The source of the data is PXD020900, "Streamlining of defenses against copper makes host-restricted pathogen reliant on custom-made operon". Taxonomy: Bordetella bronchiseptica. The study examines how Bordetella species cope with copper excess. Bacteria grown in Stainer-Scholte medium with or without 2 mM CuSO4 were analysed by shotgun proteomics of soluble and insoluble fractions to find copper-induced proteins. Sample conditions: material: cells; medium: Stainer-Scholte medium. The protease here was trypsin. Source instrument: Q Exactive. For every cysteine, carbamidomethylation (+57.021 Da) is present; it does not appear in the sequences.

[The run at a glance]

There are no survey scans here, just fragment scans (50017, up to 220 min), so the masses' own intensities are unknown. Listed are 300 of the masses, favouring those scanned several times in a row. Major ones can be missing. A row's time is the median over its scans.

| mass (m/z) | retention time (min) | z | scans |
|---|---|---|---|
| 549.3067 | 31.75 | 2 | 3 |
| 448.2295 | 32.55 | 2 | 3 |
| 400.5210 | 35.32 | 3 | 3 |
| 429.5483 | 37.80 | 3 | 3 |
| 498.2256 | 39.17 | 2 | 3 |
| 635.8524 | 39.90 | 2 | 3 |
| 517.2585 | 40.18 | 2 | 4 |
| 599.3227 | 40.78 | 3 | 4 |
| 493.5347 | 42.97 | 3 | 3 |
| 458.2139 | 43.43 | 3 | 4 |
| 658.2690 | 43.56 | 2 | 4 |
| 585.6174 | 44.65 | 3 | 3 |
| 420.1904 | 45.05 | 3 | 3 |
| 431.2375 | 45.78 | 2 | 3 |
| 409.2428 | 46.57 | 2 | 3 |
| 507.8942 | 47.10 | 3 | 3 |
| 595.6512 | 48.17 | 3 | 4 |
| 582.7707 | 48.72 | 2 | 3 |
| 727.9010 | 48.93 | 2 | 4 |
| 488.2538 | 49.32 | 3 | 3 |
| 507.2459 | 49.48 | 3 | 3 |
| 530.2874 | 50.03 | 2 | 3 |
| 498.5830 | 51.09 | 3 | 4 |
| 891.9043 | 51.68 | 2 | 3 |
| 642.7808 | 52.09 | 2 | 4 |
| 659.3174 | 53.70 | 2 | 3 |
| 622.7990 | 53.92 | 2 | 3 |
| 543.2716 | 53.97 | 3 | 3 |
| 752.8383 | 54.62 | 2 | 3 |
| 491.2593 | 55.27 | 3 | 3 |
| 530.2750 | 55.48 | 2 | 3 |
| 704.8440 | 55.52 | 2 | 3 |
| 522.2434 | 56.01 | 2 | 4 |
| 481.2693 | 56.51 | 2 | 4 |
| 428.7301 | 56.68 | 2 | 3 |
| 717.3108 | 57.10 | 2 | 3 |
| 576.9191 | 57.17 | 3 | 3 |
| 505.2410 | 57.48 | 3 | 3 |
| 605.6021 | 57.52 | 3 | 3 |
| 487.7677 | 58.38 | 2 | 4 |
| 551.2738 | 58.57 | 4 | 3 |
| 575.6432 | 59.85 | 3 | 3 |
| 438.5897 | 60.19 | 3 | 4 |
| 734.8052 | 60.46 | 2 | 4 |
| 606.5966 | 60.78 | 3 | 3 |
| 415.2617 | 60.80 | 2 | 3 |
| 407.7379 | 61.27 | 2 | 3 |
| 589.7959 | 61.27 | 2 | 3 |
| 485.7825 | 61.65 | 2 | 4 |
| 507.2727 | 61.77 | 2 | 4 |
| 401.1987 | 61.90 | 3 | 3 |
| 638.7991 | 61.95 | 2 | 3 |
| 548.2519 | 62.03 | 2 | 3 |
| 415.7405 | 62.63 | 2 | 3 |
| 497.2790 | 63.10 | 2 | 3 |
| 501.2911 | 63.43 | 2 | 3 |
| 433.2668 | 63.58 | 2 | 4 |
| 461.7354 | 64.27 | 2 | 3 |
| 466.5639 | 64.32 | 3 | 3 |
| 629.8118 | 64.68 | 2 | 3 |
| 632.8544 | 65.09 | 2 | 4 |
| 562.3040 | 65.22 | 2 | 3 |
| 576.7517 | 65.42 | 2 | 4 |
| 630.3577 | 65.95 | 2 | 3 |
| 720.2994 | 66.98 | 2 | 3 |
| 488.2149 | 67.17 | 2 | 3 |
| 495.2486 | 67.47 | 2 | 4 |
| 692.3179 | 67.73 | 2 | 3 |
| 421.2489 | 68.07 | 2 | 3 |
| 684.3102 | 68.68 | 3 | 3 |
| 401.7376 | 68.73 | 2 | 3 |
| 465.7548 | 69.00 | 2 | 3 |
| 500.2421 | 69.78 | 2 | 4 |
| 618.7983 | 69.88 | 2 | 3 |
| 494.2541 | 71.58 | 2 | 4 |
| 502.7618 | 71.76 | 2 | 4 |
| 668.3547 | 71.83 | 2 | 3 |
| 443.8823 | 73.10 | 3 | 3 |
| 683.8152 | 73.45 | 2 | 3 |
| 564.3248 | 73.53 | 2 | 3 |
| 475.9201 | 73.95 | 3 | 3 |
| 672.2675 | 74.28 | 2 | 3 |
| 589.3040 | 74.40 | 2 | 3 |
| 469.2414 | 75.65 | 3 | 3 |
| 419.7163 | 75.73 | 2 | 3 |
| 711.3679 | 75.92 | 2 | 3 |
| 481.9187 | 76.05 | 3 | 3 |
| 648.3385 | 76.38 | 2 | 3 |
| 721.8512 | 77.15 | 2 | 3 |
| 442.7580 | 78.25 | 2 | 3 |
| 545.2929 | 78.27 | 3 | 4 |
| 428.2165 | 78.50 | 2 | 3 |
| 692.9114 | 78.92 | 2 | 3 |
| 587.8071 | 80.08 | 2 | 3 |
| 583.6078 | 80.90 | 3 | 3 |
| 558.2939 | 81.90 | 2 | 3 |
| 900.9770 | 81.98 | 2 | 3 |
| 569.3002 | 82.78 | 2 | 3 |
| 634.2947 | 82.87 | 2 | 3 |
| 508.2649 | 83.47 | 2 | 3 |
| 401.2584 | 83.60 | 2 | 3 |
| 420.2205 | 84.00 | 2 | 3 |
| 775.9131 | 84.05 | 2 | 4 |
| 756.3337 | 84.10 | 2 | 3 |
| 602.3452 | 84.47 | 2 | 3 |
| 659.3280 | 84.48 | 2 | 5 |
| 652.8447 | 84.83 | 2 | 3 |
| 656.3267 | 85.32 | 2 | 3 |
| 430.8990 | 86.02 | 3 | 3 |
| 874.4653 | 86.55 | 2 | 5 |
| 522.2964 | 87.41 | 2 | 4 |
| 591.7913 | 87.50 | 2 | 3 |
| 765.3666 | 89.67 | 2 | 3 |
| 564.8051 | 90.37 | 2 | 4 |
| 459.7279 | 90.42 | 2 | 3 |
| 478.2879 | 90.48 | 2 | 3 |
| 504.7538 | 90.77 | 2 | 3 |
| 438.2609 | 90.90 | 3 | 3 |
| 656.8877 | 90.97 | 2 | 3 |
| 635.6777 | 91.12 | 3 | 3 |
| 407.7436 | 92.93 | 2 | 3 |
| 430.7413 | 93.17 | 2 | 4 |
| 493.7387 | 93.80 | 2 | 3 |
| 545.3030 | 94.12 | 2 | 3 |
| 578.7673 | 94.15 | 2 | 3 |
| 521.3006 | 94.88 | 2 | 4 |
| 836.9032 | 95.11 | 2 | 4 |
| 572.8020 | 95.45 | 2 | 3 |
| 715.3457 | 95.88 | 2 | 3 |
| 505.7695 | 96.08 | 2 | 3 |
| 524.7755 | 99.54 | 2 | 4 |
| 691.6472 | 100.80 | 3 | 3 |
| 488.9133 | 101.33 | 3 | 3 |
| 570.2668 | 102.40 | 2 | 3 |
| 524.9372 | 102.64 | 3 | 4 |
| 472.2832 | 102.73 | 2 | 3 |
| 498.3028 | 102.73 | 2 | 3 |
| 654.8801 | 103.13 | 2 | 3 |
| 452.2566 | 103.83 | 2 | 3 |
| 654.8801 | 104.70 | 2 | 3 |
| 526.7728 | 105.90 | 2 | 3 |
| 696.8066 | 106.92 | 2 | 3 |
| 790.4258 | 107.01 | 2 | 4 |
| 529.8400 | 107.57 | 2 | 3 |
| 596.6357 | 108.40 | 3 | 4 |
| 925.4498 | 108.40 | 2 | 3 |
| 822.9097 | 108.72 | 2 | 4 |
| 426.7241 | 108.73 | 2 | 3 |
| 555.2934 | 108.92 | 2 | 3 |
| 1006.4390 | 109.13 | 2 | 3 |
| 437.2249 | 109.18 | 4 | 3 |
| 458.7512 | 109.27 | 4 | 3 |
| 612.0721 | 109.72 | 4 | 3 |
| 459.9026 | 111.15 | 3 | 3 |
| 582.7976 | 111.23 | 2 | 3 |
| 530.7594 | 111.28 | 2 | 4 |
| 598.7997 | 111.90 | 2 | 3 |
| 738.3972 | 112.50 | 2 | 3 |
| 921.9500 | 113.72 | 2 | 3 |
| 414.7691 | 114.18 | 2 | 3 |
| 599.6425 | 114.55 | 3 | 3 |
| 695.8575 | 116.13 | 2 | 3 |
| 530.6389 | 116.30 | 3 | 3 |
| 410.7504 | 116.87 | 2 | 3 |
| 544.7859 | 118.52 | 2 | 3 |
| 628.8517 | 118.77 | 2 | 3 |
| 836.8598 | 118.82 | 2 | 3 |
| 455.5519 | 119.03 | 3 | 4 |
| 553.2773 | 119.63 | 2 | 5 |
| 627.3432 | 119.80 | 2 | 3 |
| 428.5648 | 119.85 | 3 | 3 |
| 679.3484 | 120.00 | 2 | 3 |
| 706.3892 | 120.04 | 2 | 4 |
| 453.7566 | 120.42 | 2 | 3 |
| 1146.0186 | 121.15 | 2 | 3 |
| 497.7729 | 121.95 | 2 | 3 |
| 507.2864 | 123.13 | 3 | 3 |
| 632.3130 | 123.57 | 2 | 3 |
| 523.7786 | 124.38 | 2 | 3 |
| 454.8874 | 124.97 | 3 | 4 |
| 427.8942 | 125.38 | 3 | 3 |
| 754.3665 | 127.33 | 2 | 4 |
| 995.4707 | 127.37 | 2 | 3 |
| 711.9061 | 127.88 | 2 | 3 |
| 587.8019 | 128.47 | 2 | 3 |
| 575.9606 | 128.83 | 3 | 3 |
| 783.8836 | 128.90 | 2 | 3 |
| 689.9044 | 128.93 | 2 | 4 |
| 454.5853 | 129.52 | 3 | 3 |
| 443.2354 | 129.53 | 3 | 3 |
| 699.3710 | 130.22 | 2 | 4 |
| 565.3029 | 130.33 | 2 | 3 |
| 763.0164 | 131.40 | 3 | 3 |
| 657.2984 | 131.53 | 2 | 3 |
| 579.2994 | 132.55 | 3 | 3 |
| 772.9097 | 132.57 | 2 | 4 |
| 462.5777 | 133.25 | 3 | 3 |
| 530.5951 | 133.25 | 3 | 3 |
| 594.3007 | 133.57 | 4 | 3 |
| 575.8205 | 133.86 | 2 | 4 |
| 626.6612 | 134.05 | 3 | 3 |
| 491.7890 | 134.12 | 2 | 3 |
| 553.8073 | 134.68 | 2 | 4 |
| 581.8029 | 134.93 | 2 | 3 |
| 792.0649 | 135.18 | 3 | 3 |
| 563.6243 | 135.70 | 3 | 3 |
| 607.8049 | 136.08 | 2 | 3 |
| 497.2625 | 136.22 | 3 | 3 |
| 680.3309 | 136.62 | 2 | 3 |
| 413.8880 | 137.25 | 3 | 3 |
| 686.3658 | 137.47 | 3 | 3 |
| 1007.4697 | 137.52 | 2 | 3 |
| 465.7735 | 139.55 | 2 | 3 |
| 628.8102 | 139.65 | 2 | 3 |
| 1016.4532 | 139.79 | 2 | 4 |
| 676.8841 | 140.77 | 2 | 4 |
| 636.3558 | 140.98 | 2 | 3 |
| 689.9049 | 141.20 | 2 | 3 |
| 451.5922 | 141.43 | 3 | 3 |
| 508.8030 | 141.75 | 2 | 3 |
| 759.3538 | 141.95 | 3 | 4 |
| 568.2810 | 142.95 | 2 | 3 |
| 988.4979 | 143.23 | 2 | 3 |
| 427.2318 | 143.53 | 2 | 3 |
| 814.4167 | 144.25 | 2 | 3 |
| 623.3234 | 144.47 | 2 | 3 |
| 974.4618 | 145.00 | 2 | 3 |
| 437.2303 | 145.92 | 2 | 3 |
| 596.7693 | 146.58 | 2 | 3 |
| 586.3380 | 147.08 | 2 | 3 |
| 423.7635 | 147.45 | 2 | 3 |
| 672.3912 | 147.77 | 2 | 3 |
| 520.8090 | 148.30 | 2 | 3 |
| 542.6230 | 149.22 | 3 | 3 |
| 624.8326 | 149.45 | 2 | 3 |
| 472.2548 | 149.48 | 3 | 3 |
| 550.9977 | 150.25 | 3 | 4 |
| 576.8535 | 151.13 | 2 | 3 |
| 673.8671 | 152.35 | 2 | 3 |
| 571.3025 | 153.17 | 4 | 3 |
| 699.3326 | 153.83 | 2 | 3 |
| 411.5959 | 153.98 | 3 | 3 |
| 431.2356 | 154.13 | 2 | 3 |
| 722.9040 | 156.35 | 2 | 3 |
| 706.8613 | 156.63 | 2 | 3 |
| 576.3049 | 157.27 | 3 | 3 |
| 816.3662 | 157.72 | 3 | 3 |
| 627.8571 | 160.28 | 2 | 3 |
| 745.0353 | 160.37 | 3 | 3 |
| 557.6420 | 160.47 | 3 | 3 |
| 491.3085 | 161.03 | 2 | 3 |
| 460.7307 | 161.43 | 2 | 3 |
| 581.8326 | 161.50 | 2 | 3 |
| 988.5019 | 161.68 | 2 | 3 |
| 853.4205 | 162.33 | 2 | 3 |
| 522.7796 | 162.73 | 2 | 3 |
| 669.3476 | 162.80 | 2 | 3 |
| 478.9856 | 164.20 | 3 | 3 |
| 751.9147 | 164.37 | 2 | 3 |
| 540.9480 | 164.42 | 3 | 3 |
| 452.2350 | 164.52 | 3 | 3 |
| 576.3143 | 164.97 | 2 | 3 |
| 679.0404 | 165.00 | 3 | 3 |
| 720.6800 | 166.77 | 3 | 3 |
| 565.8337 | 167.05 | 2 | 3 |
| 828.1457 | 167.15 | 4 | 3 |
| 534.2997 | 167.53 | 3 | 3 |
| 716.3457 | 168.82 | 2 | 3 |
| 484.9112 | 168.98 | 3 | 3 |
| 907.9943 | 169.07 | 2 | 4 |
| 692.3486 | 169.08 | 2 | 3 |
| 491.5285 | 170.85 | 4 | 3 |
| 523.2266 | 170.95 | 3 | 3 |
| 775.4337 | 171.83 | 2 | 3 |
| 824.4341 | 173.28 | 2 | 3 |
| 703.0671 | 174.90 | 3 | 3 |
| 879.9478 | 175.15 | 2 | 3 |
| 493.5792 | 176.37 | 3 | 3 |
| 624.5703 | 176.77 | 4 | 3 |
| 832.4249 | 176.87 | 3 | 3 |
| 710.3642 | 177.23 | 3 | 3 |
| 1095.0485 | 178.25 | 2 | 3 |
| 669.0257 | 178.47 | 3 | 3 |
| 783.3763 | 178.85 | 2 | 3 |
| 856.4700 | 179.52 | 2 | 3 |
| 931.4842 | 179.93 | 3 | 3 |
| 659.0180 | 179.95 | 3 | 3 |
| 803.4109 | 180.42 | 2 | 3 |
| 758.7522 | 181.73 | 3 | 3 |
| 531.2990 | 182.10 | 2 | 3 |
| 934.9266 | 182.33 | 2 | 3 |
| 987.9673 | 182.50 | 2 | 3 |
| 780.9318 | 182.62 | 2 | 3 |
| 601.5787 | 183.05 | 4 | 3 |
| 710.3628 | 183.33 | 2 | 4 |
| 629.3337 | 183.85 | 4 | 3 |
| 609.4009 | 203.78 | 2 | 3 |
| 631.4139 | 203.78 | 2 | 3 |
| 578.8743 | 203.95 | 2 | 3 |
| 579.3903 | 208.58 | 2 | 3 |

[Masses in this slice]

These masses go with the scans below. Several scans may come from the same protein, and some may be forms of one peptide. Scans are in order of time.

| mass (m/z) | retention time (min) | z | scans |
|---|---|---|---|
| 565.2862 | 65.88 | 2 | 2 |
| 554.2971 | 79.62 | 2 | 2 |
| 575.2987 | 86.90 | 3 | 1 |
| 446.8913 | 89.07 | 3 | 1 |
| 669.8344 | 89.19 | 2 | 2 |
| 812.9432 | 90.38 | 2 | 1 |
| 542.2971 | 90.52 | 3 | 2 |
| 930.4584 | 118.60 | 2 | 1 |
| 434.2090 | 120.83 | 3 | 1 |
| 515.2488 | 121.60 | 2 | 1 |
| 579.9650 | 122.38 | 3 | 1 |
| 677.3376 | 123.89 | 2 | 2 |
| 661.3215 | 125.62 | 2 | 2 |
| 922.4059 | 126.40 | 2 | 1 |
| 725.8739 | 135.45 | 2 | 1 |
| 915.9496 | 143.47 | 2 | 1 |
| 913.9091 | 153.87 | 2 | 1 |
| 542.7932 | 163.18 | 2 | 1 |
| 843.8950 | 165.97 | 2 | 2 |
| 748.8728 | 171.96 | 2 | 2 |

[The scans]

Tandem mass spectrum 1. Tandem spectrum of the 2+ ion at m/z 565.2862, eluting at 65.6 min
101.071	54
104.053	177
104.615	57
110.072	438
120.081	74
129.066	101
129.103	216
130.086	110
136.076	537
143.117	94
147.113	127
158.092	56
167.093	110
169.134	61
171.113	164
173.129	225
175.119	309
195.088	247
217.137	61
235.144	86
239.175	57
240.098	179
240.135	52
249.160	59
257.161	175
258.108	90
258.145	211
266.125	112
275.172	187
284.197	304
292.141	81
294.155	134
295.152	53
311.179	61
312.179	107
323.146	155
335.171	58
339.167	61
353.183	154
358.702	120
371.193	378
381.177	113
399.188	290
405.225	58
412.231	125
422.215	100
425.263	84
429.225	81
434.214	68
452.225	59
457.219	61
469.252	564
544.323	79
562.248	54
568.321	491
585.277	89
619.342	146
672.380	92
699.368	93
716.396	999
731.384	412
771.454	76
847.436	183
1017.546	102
Fragment ions: y1 = 147.113 | y2 = 275.172 | y3 = 412.231 | y4 = 469.252 | y5 = 568.321 | y6 = 731.384 | b4 = 399.188 | b5 = 562.248 | y1-H2O = 129.103 | y1-NH3 = 130.086 | y2-H2O = 257.161 | y2-NH3 = 258.145 | y4-NH3 = 452.225 | b4-H2O = 381.177 | a3 = 258.108 | a4 = 371.193 | internal VGH = 294.155 | internal GHQ = 323.146 | internal VGHQ = 422.215 | internal YVGH = 457.219 | immonium Q = 101.071 | immonium H = 110.072 | immonium Y = 136.076
Peptide: (pyro)-QSSLYVGHQK (99%)
Looks chimeric with: IGIMPGHIHR, charge 2, m/z 565.82; its peaks: b2 = 171.113 | y1 = 175.119 | b3 = 284.197 | y2 = 312.179 | y3 = 425.263 | y5 = 619.342 | y6 = 716.396 | y7 = 847.436 | y9 = 1017.546

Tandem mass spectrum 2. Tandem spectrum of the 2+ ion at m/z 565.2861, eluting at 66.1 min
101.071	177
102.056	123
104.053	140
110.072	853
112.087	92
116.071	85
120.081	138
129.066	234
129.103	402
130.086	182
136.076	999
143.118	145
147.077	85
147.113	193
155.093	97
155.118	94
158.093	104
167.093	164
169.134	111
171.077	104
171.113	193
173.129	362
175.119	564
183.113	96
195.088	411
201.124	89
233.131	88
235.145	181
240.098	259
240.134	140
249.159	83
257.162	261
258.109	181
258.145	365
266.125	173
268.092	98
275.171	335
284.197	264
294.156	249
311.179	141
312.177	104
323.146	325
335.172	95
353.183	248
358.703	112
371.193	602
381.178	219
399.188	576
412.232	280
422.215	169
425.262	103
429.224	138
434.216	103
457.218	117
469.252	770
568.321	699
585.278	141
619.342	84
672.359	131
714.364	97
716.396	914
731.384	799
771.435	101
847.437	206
Same precursor as scan 1. The peaks in common include that scan's b4, y1, y2, y3, y4, y5 and y6.
Fragment ions: y1 = 147.113 | y2 = 275.171 | y3 = 412.232 | y4 = 469.252 | y5 = 568.321 | y6 = 731.384 | b4 = 399.188 | y1-H2O = 129.103 | y1-NH3 = 130.086 | y2-H2O = 257.162 | y2-NH3 = 258.145 | y6-NH3 = 714.364 | b3-H2O = 268.092 | b4-H2O = 381.178 | a2 = 171.077 | a3 = 258.109 | a4 = 371.193 | internal GH-CO = 167.093 | internal SL-CO = 173.129 | internal SL-H2O = 183.113 | internal GH = 195.088 | internal SL = 201.124 | internal HQ = 266.125 | internal VGH = 294.156 | internal GHQ = 323.146 | internal VGHQ = 422.215 | internal YVGH = 457.218 | immonium Q = 101.071 | immonium H = 110.072 | immonium Y = 136.076
Peptide: (pyro)-QSSLYVGHQK (99%)

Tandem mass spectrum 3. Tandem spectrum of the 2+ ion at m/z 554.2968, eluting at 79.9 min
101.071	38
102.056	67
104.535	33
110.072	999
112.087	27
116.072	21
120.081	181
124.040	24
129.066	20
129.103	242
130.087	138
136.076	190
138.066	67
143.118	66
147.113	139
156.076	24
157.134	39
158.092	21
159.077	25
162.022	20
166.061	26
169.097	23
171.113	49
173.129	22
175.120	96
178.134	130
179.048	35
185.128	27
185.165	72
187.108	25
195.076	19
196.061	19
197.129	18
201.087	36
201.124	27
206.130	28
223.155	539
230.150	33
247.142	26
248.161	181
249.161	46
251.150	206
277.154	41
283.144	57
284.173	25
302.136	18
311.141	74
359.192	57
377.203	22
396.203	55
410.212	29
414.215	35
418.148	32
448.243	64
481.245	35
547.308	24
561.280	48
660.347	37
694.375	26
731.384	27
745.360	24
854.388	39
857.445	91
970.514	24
Fragment ions: y1 = 147.113 | y2 = 248.161 | y3 = 377.203 | y4 = 448.243 | y5 = 547.308 | y6 = 694.375 | y7 = 857.445 | y8 = 970.514 | b2 = 251.150 | b3 = 414.215 | b4 = 561.280 | b5 = 660.347 | b6 = 731.384 | b8++ = 481.245 | y1-H2O = 129.103 | y1-NH3 = 130.087 | y2-H2O = 230.150 | y3-H2O = 359.192 | b3-H2O = 396.203 | a2 = 223.155 | internal VA-CO = 143.118 | internal VA = 171.113 | internal AE = 201.087 | internal FV = 247.142 | internal IY-CO = 249.161 | internal IY = 277.154 | internal YF-CO = 283.144 | internal AET = 302.136 | internal YF = 311.141 | immonium E = 102.056 | immonium H = 110.072 | immonium F = 120.081 | immonium Y = 136.076
Peptide: HIYFVAETK (99%)

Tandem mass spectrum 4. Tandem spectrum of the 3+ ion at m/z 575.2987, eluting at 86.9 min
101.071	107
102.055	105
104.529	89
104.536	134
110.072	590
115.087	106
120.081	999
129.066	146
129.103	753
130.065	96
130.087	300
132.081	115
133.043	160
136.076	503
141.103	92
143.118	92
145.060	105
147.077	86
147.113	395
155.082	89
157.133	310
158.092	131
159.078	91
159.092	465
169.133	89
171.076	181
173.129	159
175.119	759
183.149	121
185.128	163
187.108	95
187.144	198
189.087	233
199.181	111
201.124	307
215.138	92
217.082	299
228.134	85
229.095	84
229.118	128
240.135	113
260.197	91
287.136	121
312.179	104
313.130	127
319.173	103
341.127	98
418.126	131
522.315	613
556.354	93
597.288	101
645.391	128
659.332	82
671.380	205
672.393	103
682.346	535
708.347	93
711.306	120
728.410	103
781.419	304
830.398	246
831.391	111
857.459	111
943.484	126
Fragment ions: y1 = 175.119 | y2 = 312.179 | y4 = 522.315 | y5 = 682.346 | y6 = 781.419 | b2 = 145.060 | b7 = 659.332 | b9 = 830.398 | b10 = 943.484 | y1-NH3 = 158.092 | b3-H2O = 240.135 | internal GGN = 229.095 | immonium H = 110.072 | immonium C(cam) = 133.043
Peptide: GSLKDTGGNIVCPLHR (90%)

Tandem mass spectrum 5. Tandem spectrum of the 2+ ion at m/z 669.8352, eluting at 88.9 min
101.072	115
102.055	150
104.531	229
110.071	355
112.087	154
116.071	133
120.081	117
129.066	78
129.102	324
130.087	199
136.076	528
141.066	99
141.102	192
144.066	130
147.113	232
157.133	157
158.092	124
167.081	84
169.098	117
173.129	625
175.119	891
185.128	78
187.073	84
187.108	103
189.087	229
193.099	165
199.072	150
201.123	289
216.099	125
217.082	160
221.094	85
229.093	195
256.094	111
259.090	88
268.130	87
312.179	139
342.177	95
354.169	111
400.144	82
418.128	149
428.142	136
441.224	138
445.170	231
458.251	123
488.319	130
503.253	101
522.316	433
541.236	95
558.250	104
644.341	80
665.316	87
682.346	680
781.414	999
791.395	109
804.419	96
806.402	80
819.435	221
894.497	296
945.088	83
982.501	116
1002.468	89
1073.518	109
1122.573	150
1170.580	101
Compared with scan 4, the neutral mass is about 385.22 Da lighter. The peaks in common include that scan's y1, y2, y4, y5 and y6. Shifted by that mass: scan 4's b9 to 445.170 (b5 here).
Fragment ions: y1 = 175.119 | y2 = 312.179 | y4 = 522.316 | y5 = 682.346 | y6 = 781.414 | y7 = 894.497 | b2 = 217.082 | b5 = 445.170 | b6 = 558.250 | y1-NH3 = 158.092 | y5-NH3 = 665.316 | b2-H2O = 199.072 | b3-H2O = 256.094 | b5-NH3 = 428.142 | a2 = 189.087 | internal TGG = 216.099 | internal GGN = 229.093 | internal GGNI = 342.177 | immonium H = 110.071 | immonium R-NH3 = 112.087
Peptide: DTGGNIVCPLHR (99%)

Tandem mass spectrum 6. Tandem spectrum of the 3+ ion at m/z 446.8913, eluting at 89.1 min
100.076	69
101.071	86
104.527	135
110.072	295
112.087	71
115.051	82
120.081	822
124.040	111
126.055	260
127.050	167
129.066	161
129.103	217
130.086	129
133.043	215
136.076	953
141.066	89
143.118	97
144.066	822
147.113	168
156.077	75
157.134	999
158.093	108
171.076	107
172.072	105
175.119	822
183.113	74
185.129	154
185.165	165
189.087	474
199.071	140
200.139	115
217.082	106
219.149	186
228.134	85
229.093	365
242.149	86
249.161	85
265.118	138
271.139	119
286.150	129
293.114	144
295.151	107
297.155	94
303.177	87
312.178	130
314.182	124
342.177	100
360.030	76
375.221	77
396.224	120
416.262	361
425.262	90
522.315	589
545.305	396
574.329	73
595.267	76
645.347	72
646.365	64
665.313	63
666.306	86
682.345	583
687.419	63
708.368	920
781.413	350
Same neutral mass as scan 5, in a different charge state and at about the same time. Shared peaks include scan 5's b2, y1, y2, y4, y5 and y6.
Fragment ions: y1 = 175.119 | y2 = 312.178 | y3 = 425.262 | y4 = 522.315 | y5 = 682.345 | y6 = 781.413 | b2 = 217.082 | y1-NH3 = 158.093 | y2-NH3 = 295.151 | y5-NH3 = 665.313 | b2-H2O = 199.071 | a2 = 189.087 | internal GGN = 229.093 | internal GGNI = 342.177 | immonium H = 110.072 | immonium R-NH3 = 112.087 | immonium C(cam) = 133.043
Peptide: DTGGNIVCPLHR (99%)

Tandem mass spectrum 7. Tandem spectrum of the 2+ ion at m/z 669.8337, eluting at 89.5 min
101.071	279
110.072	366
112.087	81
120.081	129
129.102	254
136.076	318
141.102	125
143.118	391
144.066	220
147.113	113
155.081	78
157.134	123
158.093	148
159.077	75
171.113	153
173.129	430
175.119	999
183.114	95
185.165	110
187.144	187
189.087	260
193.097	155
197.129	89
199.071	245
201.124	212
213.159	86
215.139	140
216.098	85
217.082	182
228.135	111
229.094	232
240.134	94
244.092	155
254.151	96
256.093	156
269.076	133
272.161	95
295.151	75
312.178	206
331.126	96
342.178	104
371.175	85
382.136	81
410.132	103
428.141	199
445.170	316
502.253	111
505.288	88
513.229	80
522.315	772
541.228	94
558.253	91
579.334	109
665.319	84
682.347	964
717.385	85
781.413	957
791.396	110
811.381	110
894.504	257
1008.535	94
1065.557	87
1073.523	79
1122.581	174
Same neutral mass as scan 6, in a different charge state and at about the same time. Shared peaks include that scan's b2, y1, y2, y4, y5 and y6.
Fragment ions: y1 = 175.119 | y2 = 312.178 | y4 = 522.315 | y5 = 682.347 | y6 = 781.413 | y7 = 894.504 | y8 = 1008.535 | y9 = 1065.557 | y10 = 1122.581 | b2 = 217.082 | b4 = 331.126 | b5 = 445.170 | b6 = 558.253 | y1-NH3 = 158.093 | y2-NH3 = 295.151 | y4-NH3 = 505.288 | y5-NH3 = 665.319 | b2-H2O = 199.071 | b3-H2O = 256.093 | b5-NH3 = 428.141 | b6-NH3 = 541.228 | a2 = 189.087 | internal TG = 159.077 | internal IV-CO = 185.165 | internal IV = 213.159 | internal TGG = 216.098 | internal NI = 228.135 | internal GGN = 229.094 | internal GGNI = 342.178 | internal CPL = 371.175 | immonium H = 110.072 | immonium R-NH3 = 112.087
Peptide: DTGGNIVCPLHR (99%)

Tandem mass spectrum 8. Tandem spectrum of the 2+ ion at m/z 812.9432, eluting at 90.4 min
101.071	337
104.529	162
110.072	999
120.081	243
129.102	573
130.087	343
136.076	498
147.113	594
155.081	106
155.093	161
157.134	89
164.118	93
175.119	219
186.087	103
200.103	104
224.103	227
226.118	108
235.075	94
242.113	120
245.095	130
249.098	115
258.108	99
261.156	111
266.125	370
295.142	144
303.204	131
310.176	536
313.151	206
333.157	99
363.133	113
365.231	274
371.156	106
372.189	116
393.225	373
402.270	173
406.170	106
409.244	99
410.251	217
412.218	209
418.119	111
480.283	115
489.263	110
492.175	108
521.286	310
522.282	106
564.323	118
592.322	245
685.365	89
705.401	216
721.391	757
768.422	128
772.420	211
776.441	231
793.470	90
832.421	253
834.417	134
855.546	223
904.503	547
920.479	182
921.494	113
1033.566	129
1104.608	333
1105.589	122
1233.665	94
Fragment ions: y1 = 147.113 | y2 = 310.176 | y3 = 409.244 | y4 = 480.283 | y7 = 721.391 | y9 = 920.479 | y10 = 1033.566 | y11 = 1104.608 | y13++ = 685.365 | b4 = 393.225 | b5 = 521.286 | b6 = 592.322 | b7 = 705.401 | b8 = 776.441 | b9 = 904.503 | y1-NH3 = 130.087 | y8-NH3 = 832.421 | a2 = 129.102 | a4 = 365.231 | a6 = 564.323 | internal PG = 155.081 | internal QA = 200.103 | internal PGS-H2O = 224.103 | internal QP = 226.118 | internal PGS = 242.113 | internal HQ = 266.125 | internal PGSA = 313.151 | internal PGSAV = 412.218 | immonium Q = 101.071 | immonium H = 110.072 | immonium Y = 136.076
Peptide: VGVHQALAQPGSAVYK (99%)
Looks chimeric with: QGFYDKNPGTDVGVK, charge 2, m/z 812.90; its peaks: b2 = 186.087 | y3 = 303.204 | b3 = 333.157 | y4 = 402.270 | y8 = 772.420

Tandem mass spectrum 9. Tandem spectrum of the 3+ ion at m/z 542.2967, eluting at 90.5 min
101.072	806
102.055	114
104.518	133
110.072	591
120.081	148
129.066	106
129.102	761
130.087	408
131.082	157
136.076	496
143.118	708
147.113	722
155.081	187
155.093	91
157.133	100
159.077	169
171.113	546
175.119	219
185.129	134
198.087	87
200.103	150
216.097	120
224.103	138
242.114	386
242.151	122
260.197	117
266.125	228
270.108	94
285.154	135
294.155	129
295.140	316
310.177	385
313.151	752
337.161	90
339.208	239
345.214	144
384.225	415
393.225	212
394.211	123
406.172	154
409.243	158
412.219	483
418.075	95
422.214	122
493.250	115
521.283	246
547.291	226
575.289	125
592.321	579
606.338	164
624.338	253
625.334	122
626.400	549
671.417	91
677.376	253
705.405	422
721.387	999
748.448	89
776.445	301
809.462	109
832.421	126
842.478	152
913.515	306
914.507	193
The same neutral mass as scan 8, in a different charge state and at about the same time. The peaks in common include scan 8's b5, b6, b7, b8, y1, y2, y3 and y7.
Fragment ions: y1 = 147.113 | y2 = 310.177 | y3 = 409.243 | y6 = 624.338 | y7 = 721.387 | b4 = 393.225 | b5 = 521.283 | b6 = 592.321 | b7 = 705.405 | b8 = 776.445 | y1-NH3 = 130.087 | y8-NH3 = 832.421 | b6-NH3 = 575.289 | a2 = 129.102 | a8 = 748.448 | internal GSA-H2O = 198.087 | internal GSA = 216.097 | internal PGS-H2O = 224.103 | internal PGS = 242.114 | internal GVH = 294.155 | internal PGSA = 313.151 | internal HQA = 337.161 | internal QALA = 384.225 | internal PGSAV = 412.219 | internal GVHQ = 422.214 | immonium Q = 101.072 | immonium H = 110.072 | immonium Y = 136.076
Peptide: VGVHQALAQPGSAVYK (99%)
Looks chimeric with: AVASEPAVAIR, charge 2, m/z 542.31; its peaks: b2 = 171.113 | y1 = 175.119 | b3 = 242.151 | y6 = 626.400 | y8 = 842.478 | y9 = 913.515

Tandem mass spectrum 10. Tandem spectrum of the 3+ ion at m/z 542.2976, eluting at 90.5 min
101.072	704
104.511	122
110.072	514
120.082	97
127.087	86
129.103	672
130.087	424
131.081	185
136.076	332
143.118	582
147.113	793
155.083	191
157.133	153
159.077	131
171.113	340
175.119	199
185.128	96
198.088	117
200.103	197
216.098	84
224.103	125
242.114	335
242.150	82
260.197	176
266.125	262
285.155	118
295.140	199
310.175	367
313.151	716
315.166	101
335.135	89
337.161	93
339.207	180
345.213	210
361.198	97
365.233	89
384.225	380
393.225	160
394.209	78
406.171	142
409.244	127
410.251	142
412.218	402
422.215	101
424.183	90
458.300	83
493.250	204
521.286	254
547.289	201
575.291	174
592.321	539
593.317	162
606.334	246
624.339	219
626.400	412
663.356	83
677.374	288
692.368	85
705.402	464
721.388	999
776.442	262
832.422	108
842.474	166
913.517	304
The same neutral mass as scan 8, in a different charge state and at about the same time. Recurring here: that scan's b5, b6, b7, b8, y1, y2, y3 and y7.
Fragment ions: y1 = 147.113 | y2 = 310.175 | y3 = 409.244 | y6 = 624.339 | y7 = 721.388 | y7++ = 361.198 | b4 = 393.225 | b5 = 521.286 | b6 = 592.321 | b7 = 705.402 | b8 = 776.442 | y1-NH3 = 130.087 | y8-NH3 = 832.422 | b6-NH3 = 575.291 | a2 = 129.103 | a4 = 365.233 | internal PG-CO = 127.087 | internal SA-CO = 131.081 | internal PG = 155.083 | internal AL-CO = 157.133 | internal SA = 159.077 | internal AL = 185.128 | internal GSA-H2O = 198.088 | internal QA = 200.103 | internal GSA = 216.098 | internal PGS-H2O = 224.103 | internal PGS = 242.114 | internal HQ = 266.125 | internal PGSA = 313.151 | internal GSAV = 315.166 | internal HQA = 337.161 | internal QALA = 384.225 | internal PGSAV = 412.218 | internal GVHQ = 422.215 | immonium Q = 101.072 | immonium H = 110.072 | immonium Y = 136.076
Peptide: VGVHQALAQPGSAVYK (99%)
Looks chimeric with: AVASEPAVAIR, charge 2, m/z 542.31; its peaks: b2 = 171.113 | y1 = 175.119 | b3 = 242.150 | y6 = 626.400 | y8 = 842.474 | y9 = 913.517

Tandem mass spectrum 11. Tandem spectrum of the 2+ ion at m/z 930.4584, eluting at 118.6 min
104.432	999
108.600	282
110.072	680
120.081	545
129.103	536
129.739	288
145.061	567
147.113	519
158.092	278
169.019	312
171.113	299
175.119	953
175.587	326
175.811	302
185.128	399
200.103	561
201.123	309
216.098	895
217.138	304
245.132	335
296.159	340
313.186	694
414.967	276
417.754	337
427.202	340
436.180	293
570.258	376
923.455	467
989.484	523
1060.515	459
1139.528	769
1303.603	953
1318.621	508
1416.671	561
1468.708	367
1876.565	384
Fragment ions: y1 = 175.119 | y10 = 989.484 | y11 = 1060.515 | y14 = 1303.603 | y15 = 1416.671 | b2 = 200.103 | b3 = 313.186 | y1-NH3 = 158.092 | b3-NH3 = 296.159 | b4-NH3 = 427.202
Peptide: QALMLGGEAGNVSGNANTR (90%)

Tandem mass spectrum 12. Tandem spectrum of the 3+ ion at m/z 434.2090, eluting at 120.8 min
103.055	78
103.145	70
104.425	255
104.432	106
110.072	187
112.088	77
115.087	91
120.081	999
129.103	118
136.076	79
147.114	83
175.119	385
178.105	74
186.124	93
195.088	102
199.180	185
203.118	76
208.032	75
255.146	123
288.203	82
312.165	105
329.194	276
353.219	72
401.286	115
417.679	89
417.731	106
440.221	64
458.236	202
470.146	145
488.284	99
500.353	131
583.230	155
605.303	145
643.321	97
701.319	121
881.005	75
Fragment ions: y1 = 175.119 | y3 = 329.194 | y4 = 458.236 | y5 = 605.303 | b4 = 470.146 | b5 = 583.230 | y2-NH3 = 255.146 | y3-NH3 = 312.165 | y4-H2O = 440.221 | internal HG = 195.088 | immonium H = 110.072 | immonium R-NH3 = 112.088 | immonium F = 120.081
Peptide: DCHGLLFEGPR (99%)

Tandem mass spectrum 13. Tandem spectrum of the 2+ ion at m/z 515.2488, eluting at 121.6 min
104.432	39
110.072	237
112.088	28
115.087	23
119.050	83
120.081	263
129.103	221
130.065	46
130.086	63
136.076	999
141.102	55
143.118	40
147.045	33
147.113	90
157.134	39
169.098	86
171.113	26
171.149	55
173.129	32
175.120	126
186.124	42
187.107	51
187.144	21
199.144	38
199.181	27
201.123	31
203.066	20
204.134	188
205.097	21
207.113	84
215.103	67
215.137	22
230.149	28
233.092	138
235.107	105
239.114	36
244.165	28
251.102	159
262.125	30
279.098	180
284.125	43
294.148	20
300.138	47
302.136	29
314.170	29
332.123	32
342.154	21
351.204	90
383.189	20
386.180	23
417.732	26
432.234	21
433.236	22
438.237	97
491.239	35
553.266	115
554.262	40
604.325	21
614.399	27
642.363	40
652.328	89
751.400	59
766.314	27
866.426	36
Fragment ions: y1 = 147.113 | y2 = 204.134 | y3 = 351.204 | y4 = 438.237 | y5 = 553.266 | y6 = 652.328 | y7 = 751.400 | y8 = 866.426 | b2 = 279.098 | y1-H2O = 129.103 | y1-NH3 = 130.086 | y2-H2O = 186.124 | y2-NH3 = 187.107 | a2 = 251.102 | internal VV-CO = 171.149 | internal VV = 199.144 | internal DS = 203.066 | internal FG = 205.097 | internal SF-CO = 207.113 | internal DV = 215.103 | internal SF = 235.107 | internal VDS-H2O = 284.125 | internal VDS = 302.136 | internal DVV = 314.170 | immonium F = 120.081 | immonium Y = 136.076
Peptide: YDVVDSFGK (99%)

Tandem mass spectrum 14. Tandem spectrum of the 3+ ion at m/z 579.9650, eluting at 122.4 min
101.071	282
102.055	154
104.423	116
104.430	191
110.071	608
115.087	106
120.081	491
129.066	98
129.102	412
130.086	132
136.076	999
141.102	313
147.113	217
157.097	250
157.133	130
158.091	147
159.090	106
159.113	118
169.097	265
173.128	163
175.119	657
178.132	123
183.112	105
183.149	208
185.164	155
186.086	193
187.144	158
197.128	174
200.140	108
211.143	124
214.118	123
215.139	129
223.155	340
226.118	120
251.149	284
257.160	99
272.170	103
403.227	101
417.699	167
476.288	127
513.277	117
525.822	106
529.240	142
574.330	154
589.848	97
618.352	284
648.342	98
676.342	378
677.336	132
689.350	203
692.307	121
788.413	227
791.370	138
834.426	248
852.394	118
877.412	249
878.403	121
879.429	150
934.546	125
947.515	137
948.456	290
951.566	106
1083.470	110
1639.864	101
Fragment ions: y1 = 175.119 | y3 = 403.227 | y5 = 618.352 | y7 = 834.426 | y8 = 947.515 | b2 = 251.149 | b4 = 529.240 | b5 = 692.307 | b6 = 791.370 | y1-NH3 = 158.091 | y4-H2O++ = 257.160 | a2 = 223.155 | immonium E = 102.055 | immonium H = 110.071 | immonium Y = 136.076
Peptide: HIYDYVLTDSKVER (99%)

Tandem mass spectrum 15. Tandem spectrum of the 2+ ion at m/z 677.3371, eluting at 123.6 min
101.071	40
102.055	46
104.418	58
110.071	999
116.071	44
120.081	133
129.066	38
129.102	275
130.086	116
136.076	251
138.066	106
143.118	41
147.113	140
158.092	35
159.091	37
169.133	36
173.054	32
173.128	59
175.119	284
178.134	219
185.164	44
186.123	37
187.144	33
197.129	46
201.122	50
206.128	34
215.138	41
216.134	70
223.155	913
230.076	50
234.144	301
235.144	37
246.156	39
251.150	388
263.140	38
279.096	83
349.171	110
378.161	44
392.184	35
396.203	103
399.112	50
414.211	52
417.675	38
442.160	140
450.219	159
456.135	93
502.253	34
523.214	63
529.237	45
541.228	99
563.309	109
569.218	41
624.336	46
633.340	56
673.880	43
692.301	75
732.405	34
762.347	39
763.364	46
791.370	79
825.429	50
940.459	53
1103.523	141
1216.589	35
Compared with scan 14, the neutral mass is about 384.21 Da lighter. The peaks in common include that scan's b2, b4, b5 and b6. Shifted by that mass: that scan's y5 to 234.144 (y2 here), y7 to 450.219 (y4 here).
Fragment ions: y1 = 147.113 | y2 = 234.144 | y3 = 349.171 | y4 = 450.219 | y7 = 825.429 | y8 = 940.459 | y9 = 1103.523 | b2 = 251.150 | b3 = 414.211 | b4 = 529.237 | b5 = 692.301 | b6 = 791.370 | y1-H2O = 129.102 | y1-NH3 = 130.086 | y2-H2O = 216.134 | b3-H2O = 396.203 | a2 = 223.155 | internal LT-CO = 187.144 | internal LT-H2O = 197.129 | internal LT = 215.138 | internal YV-CO = 235.144 | internal YV = 263.140 | internal YD = 279.096 | internal YDY = 442.160 | internal YDYV = 541.228 | immonium H = 110.071 | immonium Y = 136.076
Peptide: HIYDYVLTDSK (99%)

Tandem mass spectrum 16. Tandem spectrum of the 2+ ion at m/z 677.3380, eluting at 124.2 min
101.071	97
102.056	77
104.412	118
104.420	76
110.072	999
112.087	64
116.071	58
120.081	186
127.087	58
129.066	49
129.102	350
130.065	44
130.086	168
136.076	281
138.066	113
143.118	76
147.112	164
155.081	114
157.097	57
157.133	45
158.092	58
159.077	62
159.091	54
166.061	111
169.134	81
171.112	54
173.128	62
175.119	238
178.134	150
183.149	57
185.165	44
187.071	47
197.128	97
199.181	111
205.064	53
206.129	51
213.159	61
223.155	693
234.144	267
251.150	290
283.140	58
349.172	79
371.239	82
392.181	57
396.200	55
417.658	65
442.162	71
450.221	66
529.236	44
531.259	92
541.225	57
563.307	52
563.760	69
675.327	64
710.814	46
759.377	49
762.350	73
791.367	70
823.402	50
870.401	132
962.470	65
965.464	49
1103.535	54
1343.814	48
The same precursor as scan 15. Shared peaks include scan 15's b2, b4, b6, y1, y2, y3, y4 and y9.
Fragment ions: y1 = 147.112 | y2 = 234.144 | y3 = 349.172 | y4 = 450.221 | y5 = 563.307 | y9 = 1103.535 | b2 = 251.150 | b4 = 529.236 | b6 = 791.367 | y1-H2O = 129.102 | y1-NH3 = 130.086 | b3-H2O = 396.200 | a2 = 223.155 | internal VL-CO = 185.165 | internal VL = 213.159 | internal IYD = 392.181 | internal YDY = 442.162 | internal YDYV = 541.225 | immonium H = 110.072 | immonium Y = 136.076
Peptide: HIYDYVLTDSK (99%)

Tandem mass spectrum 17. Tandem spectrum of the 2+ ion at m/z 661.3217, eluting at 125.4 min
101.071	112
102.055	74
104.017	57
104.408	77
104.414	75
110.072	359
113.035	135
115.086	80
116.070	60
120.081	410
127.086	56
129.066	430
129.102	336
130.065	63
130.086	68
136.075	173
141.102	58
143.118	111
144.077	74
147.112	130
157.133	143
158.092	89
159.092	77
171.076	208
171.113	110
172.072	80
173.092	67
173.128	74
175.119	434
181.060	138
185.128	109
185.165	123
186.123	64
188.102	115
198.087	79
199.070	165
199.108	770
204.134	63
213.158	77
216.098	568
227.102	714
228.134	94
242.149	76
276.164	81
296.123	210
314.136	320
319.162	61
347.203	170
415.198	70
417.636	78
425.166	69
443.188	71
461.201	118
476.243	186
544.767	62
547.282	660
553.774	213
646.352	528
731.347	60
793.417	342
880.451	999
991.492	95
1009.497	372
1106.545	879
Fragment ions: y1 = 175.119 | y2 = 276.164 | y3 = 347.203 | y4 = 476.243 | y5 = 547.282 | y6 = 646.352 | y7 = 793.417 | y8 = 880.451 | y9 = 1009.497 | y10 = 1106.545 | y10++ = 553.774 | b2 = 216.098 | y1-NH3 = 158.092 | y9-H2O = 991.492 | y10-H2O++ = 544.767 | b2-H2O = 198.087 | b2-NH3 = 199.070 | b3-NH3 = 296.123 | b4-NH3 = 425.166 | a2 = 188.102 | internal VA-CO = 143.118 | internal VA = 171.113 | internal AT = 173.092 | internal PE-CO = 199.108 | internal PE = 227.102 | internal PES = 314.136 | internal PESF = 461.201 | immonium E = 102.055 | immonium F = 120.081
Peptide: TNPESFVAEATR (99%)

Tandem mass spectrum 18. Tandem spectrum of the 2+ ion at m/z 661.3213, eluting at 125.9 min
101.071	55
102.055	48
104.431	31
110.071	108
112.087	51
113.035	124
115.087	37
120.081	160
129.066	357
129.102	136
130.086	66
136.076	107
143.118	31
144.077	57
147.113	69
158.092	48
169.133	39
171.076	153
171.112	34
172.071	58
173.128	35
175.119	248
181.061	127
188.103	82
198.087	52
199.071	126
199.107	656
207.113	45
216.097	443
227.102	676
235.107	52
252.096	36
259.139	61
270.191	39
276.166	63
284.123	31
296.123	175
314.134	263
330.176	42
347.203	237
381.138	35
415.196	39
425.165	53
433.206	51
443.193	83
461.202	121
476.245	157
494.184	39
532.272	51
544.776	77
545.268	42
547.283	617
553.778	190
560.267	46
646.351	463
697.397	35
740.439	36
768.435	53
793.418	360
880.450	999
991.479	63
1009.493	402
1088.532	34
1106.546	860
The same precursor as scan 17. Shared peaks include scan 17's y4, y5, y6, y7, y8, y9, y10 and y10++.
Fragment ions: y1 = 175.119 | y2 = 276.166 | y3 = 347.203 | y4 = 476.245 | y5 = 547.283 | y6 = 646.351 | y7 = 793.418 | y8 = 880.450 | y9 = 1009.493 | y10 = 1106.546 | y10++ = 553.778 | b2 = 216.097 | y1-NH3 = 158.092 | y2-NH3 = 259.139 | y3-NH3 = 330.176 | y9-H2O = 991.479 | y10-H2O = 1088.532 | y10-H2O++ = 544.776 | y10-NH3++ = 545.268 | b2-H2O = 198.087 | b2-NH3 = 199.071 | b3-NH3 = 296.123 | b4-NH3 = 425.165 | a2 = 188.103 | internal VA-CO = 143.118 | internal VA = 171.112 | internal PE-CO = 199.107 | internal SF-CO = 207.113 | internal PE = 227.102 | internal SF = 235.107 | internal PES = 314.134 | internal PESF = 461.202 | internal PESFV = 560.267 | immonium E = 102.055 | immonium R-NH3 = 112.087 | immonium F = 120.081
Peptide: TNPESFVAEATR (99%)

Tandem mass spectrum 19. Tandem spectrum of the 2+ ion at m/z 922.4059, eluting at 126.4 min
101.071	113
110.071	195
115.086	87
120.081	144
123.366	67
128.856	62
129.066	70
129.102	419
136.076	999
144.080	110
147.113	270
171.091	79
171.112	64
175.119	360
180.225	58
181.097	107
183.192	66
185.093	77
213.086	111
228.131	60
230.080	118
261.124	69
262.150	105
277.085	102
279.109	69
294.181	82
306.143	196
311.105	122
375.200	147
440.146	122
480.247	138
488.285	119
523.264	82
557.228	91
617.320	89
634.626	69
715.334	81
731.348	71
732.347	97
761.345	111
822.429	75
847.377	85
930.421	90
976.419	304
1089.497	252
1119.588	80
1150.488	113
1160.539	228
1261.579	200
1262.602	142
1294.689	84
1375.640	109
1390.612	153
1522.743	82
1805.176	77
Fragment ions: y1 = 175.119 | y3 = 375.200 | y4 = 488.285 | y5 = 617.320 | y6 = 732.347 | y7 = 847.377 | y8 = 976.419 | y9 = 1089.497 | y10 = 1160.539 | y11 = 1261.579 | y12 = 1390.612 | b3 = 306.143 | y6-NH3 = 715.334 | a2 = 115.086 | internal M(ox)E = 277.085 | internal YM(ox) = 311.105 | internal YM(ox)E = 440.146 | immonium Y = 136.076
Peptide: AAYM(ox)ETAIEDDEIAER selected as M+1 (99%)

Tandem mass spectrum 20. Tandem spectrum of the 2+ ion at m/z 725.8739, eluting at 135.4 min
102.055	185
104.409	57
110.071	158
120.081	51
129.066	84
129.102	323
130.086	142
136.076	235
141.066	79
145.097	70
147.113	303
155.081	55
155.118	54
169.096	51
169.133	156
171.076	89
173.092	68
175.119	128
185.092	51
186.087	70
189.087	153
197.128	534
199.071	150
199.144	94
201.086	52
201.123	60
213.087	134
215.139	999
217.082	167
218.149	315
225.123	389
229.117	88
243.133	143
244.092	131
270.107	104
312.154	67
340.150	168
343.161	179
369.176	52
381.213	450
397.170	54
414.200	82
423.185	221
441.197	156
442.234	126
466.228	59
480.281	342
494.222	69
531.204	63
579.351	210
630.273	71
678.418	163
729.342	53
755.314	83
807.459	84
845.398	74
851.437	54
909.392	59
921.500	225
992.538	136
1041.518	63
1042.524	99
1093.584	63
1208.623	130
Fragment ions: y1 = 147.113 | y2 = 218.149 | y3 = 381.213 | y4 = 480.281 | y5 = 579.351 | y6 = 678.418 | y7 = 807.459 | y8 = 921.500 | y9 = 992.538 | y10 = 1093.584 | y11 = 1208.623 | b2 = 243.133 | y1-H2O = 129.102 | y1-NH3 = 130.086 | y2-NH3 = 201.123 | b2-H2O = 225.123 | b3-H2O = 340.150 | b4-H2O = 441.197 | b7-H2O = 755.314 | a1 = 102.055 | a2 = 215.139 | internal TA-CO = 145.097 | internal TA-H2O = 155.081 | internal TA = 173.092 | internal AN = 186.087 | internal DT-CO = 189.087 | internal DT-H2O = 199.071 | internal VV = 199.144 | internal DT = 217.082 | internal LD = 229.117 | internal NE = 244.092 | internal NEV = 343.161 | internal ANEV = 414.200 | immonium Y = 136.076
Peptide: ELDTANEVVVYAK (99%)

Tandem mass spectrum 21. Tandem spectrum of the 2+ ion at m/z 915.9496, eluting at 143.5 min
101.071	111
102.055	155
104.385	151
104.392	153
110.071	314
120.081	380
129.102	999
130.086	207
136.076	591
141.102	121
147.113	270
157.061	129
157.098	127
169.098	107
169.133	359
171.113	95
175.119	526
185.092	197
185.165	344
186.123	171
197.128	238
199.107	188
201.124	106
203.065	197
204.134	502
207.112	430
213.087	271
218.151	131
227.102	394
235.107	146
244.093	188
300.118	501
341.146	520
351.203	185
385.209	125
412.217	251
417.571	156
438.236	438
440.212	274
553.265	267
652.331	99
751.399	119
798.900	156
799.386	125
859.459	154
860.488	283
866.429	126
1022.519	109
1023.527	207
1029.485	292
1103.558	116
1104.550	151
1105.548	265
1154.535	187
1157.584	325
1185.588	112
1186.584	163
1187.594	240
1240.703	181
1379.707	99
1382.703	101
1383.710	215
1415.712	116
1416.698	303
Compared with scan 13, the neutral mass is about 801.40 Da heavier. The peaks in common include scan 13's y1, y2, y3, y4, y5, y6, y7 and y8.
Fragment ions: y1 = 147.113 | y2 = 204.134 | y3 = 351.203 | y4 = 438.236 | y5 = 553.265 | y6 = 652.331 | y7 = 751.399 | y8 = 866.429 | y9 = 1029.485 | y10 = 1157.584 | y14++ = 798.900 | b2 = 235.107 | y1-H2O = 129.102 | y1-NH3 = 130.086 | y2-H2O = 186.123 | a2 = 207.112 | internal PEN = 341.146 | internal PENV = 440.212 | immonium E = 102.055 | immonium F = 120.081 | immonium Y = 136.076
Peptide: YAPENVKYDVVDSFGK (99%)

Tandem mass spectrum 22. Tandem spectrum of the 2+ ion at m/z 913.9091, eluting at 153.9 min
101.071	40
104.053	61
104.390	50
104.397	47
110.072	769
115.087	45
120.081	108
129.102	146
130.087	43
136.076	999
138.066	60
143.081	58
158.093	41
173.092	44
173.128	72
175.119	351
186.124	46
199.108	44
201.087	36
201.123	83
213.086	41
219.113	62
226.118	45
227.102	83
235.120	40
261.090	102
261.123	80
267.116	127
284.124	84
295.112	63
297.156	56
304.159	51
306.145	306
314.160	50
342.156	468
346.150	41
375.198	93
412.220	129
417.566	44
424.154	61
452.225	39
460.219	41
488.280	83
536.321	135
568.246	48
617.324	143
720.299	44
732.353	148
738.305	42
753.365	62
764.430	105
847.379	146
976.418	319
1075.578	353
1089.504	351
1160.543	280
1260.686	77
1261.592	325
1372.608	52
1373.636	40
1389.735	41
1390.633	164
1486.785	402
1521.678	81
Fragment ions: y1 = 175.119 | y2 = 304.159 | y3 = 375.198 | y4 = 488.280 | y5 = 617.324 | y6 = 732.353 | y7 = 847.379 | y8 = 976.418 | y9 = 1089.504 | y10 = 1160.543 | y11 = 1261.592 | y12 = 1390.633 | y13 = 1521.678 | b2 = 143.081 | b3 = 306.145 | y1-NH3 = 158.093 | b7-H2O = 720.299 | a2 = 115.087 | internal TA = 173.092 | internal AE = 201.087 | internal ME = 261.090 | internal YM-CO = 267.116 | internal YM = 295.112 | internal YME = 424.154 | immonium M = 104.053 | immonium Y = 136.076
Peptide: AAYMETAIEDDEIAER (99%)
Looks chimeric with: FGHPEGKPVDLDTLFR, charge 2, m/z 914.47; its peaks: b3 = 342.156 | y4 = 536.321 | b7 = 753.365 | y6 = 764.430 | y9 = 1075.578 | y11 = 1260.686 | y12 = 1389.735 | y13 = 1486.785

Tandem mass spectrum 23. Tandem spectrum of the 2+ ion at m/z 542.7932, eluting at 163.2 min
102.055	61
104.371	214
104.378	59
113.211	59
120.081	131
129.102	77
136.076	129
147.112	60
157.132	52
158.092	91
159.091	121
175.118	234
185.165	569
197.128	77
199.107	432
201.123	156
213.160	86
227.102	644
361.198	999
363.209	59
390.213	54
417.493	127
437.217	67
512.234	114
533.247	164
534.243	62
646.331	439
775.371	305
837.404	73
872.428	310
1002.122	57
Fragment ions: y1 = 175.118 | y2 = 361.198 | y4 = 533.247 | y5 = 646.331 | y6 = 775.371 | y7 = 872.428 | b2 = 213.160 | y1-NH3 = 158.092 | a2 = 185.165 | internal VP = 197.128 | internal PE-CO = 199.107 | internal PE = 227.102 | internal PELGD = 512.234 | immonium E = 102.055 | immonium W = 159.091
Peptide: LVPELGDWR (99%)

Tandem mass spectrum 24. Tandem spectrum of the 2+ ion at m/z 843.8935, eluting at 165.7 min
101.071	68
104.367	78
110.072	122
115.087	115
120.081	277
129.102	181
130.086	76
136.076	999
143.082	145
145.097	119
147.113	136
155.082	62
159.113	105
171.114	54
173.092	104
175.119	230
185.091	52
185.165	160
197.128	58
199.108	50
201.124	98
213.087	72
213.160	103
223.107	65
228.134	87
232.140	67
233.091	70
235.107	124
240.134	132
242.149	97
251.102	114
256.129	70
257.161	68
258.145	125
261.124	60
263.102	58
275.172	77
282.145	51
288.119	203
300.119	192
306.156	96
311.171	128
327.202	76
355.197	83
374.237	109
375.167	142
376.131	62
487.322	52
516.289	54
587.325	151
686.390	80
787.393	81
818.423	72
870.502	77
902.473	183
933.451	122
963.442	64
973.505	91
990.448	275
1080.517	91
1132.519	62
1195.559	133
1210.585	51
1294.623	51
Fragment ions: y1 = 147.113 | y2 = 275.172 | y3 = 374.237 | y4 = 487.322 | y7 = 818.423 | y8 = 933.451 | y9 = 1080.517 | y10 = 1195.559 | y11 = 1294.623 | b2 = 143.082 | y1-H2O = 129.102 | y1-NH3 = 130.086 | y2-H2O = 257.161 | y2-NH3 = 258.145 | b4-H2O = 375.167 | a2 = 115.087 | immonium Q = 101.071 | immonium F = 120.081 | immonium Y = 136.076
Peptide: AAYSVDFDSDELVQK (99%)

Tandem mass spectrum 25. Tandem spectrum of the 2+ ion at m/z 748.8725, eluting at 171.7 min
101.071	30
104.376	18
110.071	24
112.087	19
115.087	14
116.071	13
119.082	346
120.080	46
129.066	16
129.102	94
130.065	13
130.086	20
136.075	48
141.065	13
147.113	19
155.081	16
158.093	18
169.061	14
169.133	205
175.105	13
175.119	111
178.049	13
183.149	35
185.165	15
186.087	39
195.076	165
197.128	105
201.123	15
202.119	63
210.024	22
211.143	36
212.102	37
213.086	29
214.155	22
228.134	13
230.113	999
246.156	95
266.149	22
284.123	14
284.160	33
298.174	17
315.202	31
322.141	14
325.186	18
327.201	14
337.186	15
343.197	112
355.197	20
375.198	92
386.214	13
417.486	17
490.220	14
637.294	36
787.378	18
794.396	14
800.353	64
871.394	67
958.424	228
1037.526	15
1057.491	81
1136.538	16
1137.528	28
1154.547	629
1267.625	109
Fragment ions: y1 = 175.119 | y2 = 246.156 | y3 = 375.198 | y4 = 490.220 | y5 = 637.294 | y6 = 800.353 | y7 = 871.394 | y8 = 958.424 | y9 = 1057.491 | y10 = 1154.547 | y11 = 1267.625 | b2 = 230.113 | b3 = 343.197 | y1-NH3 = 158.093 | y10-H2O = 1136.538 | y10-NH3 = 1137.528 | b2-H2O = 212.102 | b2-NH3 = 213.086 | b3-H2O = 325.186 | a2 = 202.119 | a3 = 315.202 | internal PV-CO = 169.133 | internal LP-CO = 183.149 | internal PV = 197.128 | internal LP = 211.143 | internal PVS-H2O = 266.149 | internal PVS = 284.160 | internal SAY = 322.141 | internal PVSA = 355.197 | immonium Q = 101.071 | immonium R-NH3 = 112.087 | immonium F = 120.080 | immonium Y = 136.075
Peptide: TQLPVSAYFDEAR (99%)

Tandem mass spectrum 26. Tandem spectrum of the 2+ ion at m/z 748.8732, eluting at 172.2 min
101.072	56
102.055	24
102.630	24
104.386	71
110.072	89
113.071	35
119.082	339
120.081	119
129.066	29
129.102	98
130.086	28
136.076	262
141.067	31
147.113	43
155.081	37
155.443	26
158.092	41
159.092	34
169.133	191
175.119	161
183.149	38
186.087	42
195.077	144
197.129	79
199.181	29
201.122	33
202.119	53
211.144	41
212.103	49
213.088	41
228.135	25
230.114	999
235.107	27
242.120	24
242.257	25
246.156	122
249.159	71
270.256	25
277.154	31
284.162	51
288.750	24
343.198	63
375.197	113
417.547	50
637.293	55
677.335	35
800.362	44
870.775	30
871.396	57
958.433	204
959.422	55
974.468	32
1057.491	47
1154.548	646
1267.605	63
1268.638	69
The same precursor as scan 25. Recurring here: scan 25's y2, y3, y5, y6, y7, y8, y9 and y10.
Fragment ions: y1 = 175.119 | y2 = 246.156 | y3 = 375.197 | y5 = 637.293 | y6 = 800.362 | y7 = 871.396 | y8 = 958.433 | y9 = 1057.491 | y10 = 1154.548 | b2 = 230.114 | b3 = 343.198 | y1-NH3 = 158.092 | b2-H2O = 212.103 | b2-NH3 = 213.088 | a2 = 202.119 | internal PV-CO = 169.133 | internal LP-CO = 183.149 | internal PV = 197.129 | internal LP = 211.144 | internal AY = 235.107 | internal PVS = 284.162 | immonium Q = 101.072 | immonium E = 102.055 | immonium F = 120.081 | immonium Y = 136.076
Peptide: TQLPVSAYFDEAR (99%)

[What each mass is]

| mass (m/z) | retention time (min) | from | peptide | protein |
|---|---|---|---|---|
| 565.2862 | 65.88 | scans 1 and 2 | (pyro)-QSSLYVGHQK | put2H |
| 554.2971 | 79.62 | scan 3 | HIYFVAETK | Type III restriction enzyme (A0A0H3LRK7) |
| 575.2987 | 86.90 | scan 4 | GSLKDTGGNIVCPLHR | put2H |
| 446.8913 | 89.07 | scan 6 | DTGGNIVCPLHR | put2H |
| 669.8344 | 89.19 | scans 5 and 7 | DTGGNIVCPLHR | put2H |
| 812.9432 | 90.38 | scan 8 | VGVHQALAQPGSAVYK | put2H |
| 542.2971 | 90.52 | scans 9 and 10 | VGVHQALAQPGSAVYK | put2H |
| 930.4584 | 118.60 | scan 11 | QALMLGGEAGNVSGNANTR | put2H |
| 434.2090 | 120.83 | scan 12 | DCHGLLFEGPR | put2H |
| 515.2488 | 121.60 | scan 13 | YDVVDSFGK | Type III restriction enzyme (A0A0H3LRK7) |
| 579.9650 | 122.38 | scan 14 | HIYDYVLTDSKVER | Type III restriction enzyme (A0A0H3LRK7) |
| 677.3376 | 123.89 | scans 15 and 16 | HIYDYVLTDSK | Type III restriction enzyme (A0A0H3LRK7) |
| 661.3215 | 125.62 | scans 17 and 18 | TNPESFVAEATR | Type III restriction enzyme (A0A0H3LRK7) |
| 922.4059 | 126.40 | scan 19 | AAYM(ox)ETAIEDDEIAER selected as M+1 | put2H |
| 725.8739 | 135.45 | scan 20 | ELDTANEVVVYAK | Type III restriction enzyme (A0A0H3LRK7) |
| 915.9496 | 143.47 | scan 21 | YAPENVKYDVVDSFGK | Type III restriction enzyme (A0A0H3LRK7) |
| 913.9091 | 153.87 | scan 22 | AAYMETAIEDDEIAER | put2H |
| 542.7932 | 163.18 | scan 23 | LVPELGDWR | put2H |
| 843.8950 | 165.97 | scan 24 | AAYSVDFDSDELVQK | Type III restriction enzyme (A0A0H3LRK7) |
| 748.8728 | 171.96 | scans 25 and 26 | TQLPVSAYFDEAR | put2H |

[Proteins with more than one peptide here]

- Scans 1, 2, 4, 5, 6, 7, 8, 9, 10, 11, 12, 19, 22, 23, 25 and 26: 9 peptides of Putrescine 2-hydroxylase (put2H, A0A0H3LKV3). These scans cover residues 62-74, 85-103, 132-166, 196-206, 282-297 and 372-387 of its 430 residues.
- Scans 3, 13, 14, 15, 16, 17, 18, 20, 21 and 24: 8 peptides of Type III restriction enzyme (BB0913, A0A0H3LRK7). These scans cover residues 746-760, 852-863, 910-923, 928-940, 969-977 and 1007-1022 of its 1028 residues.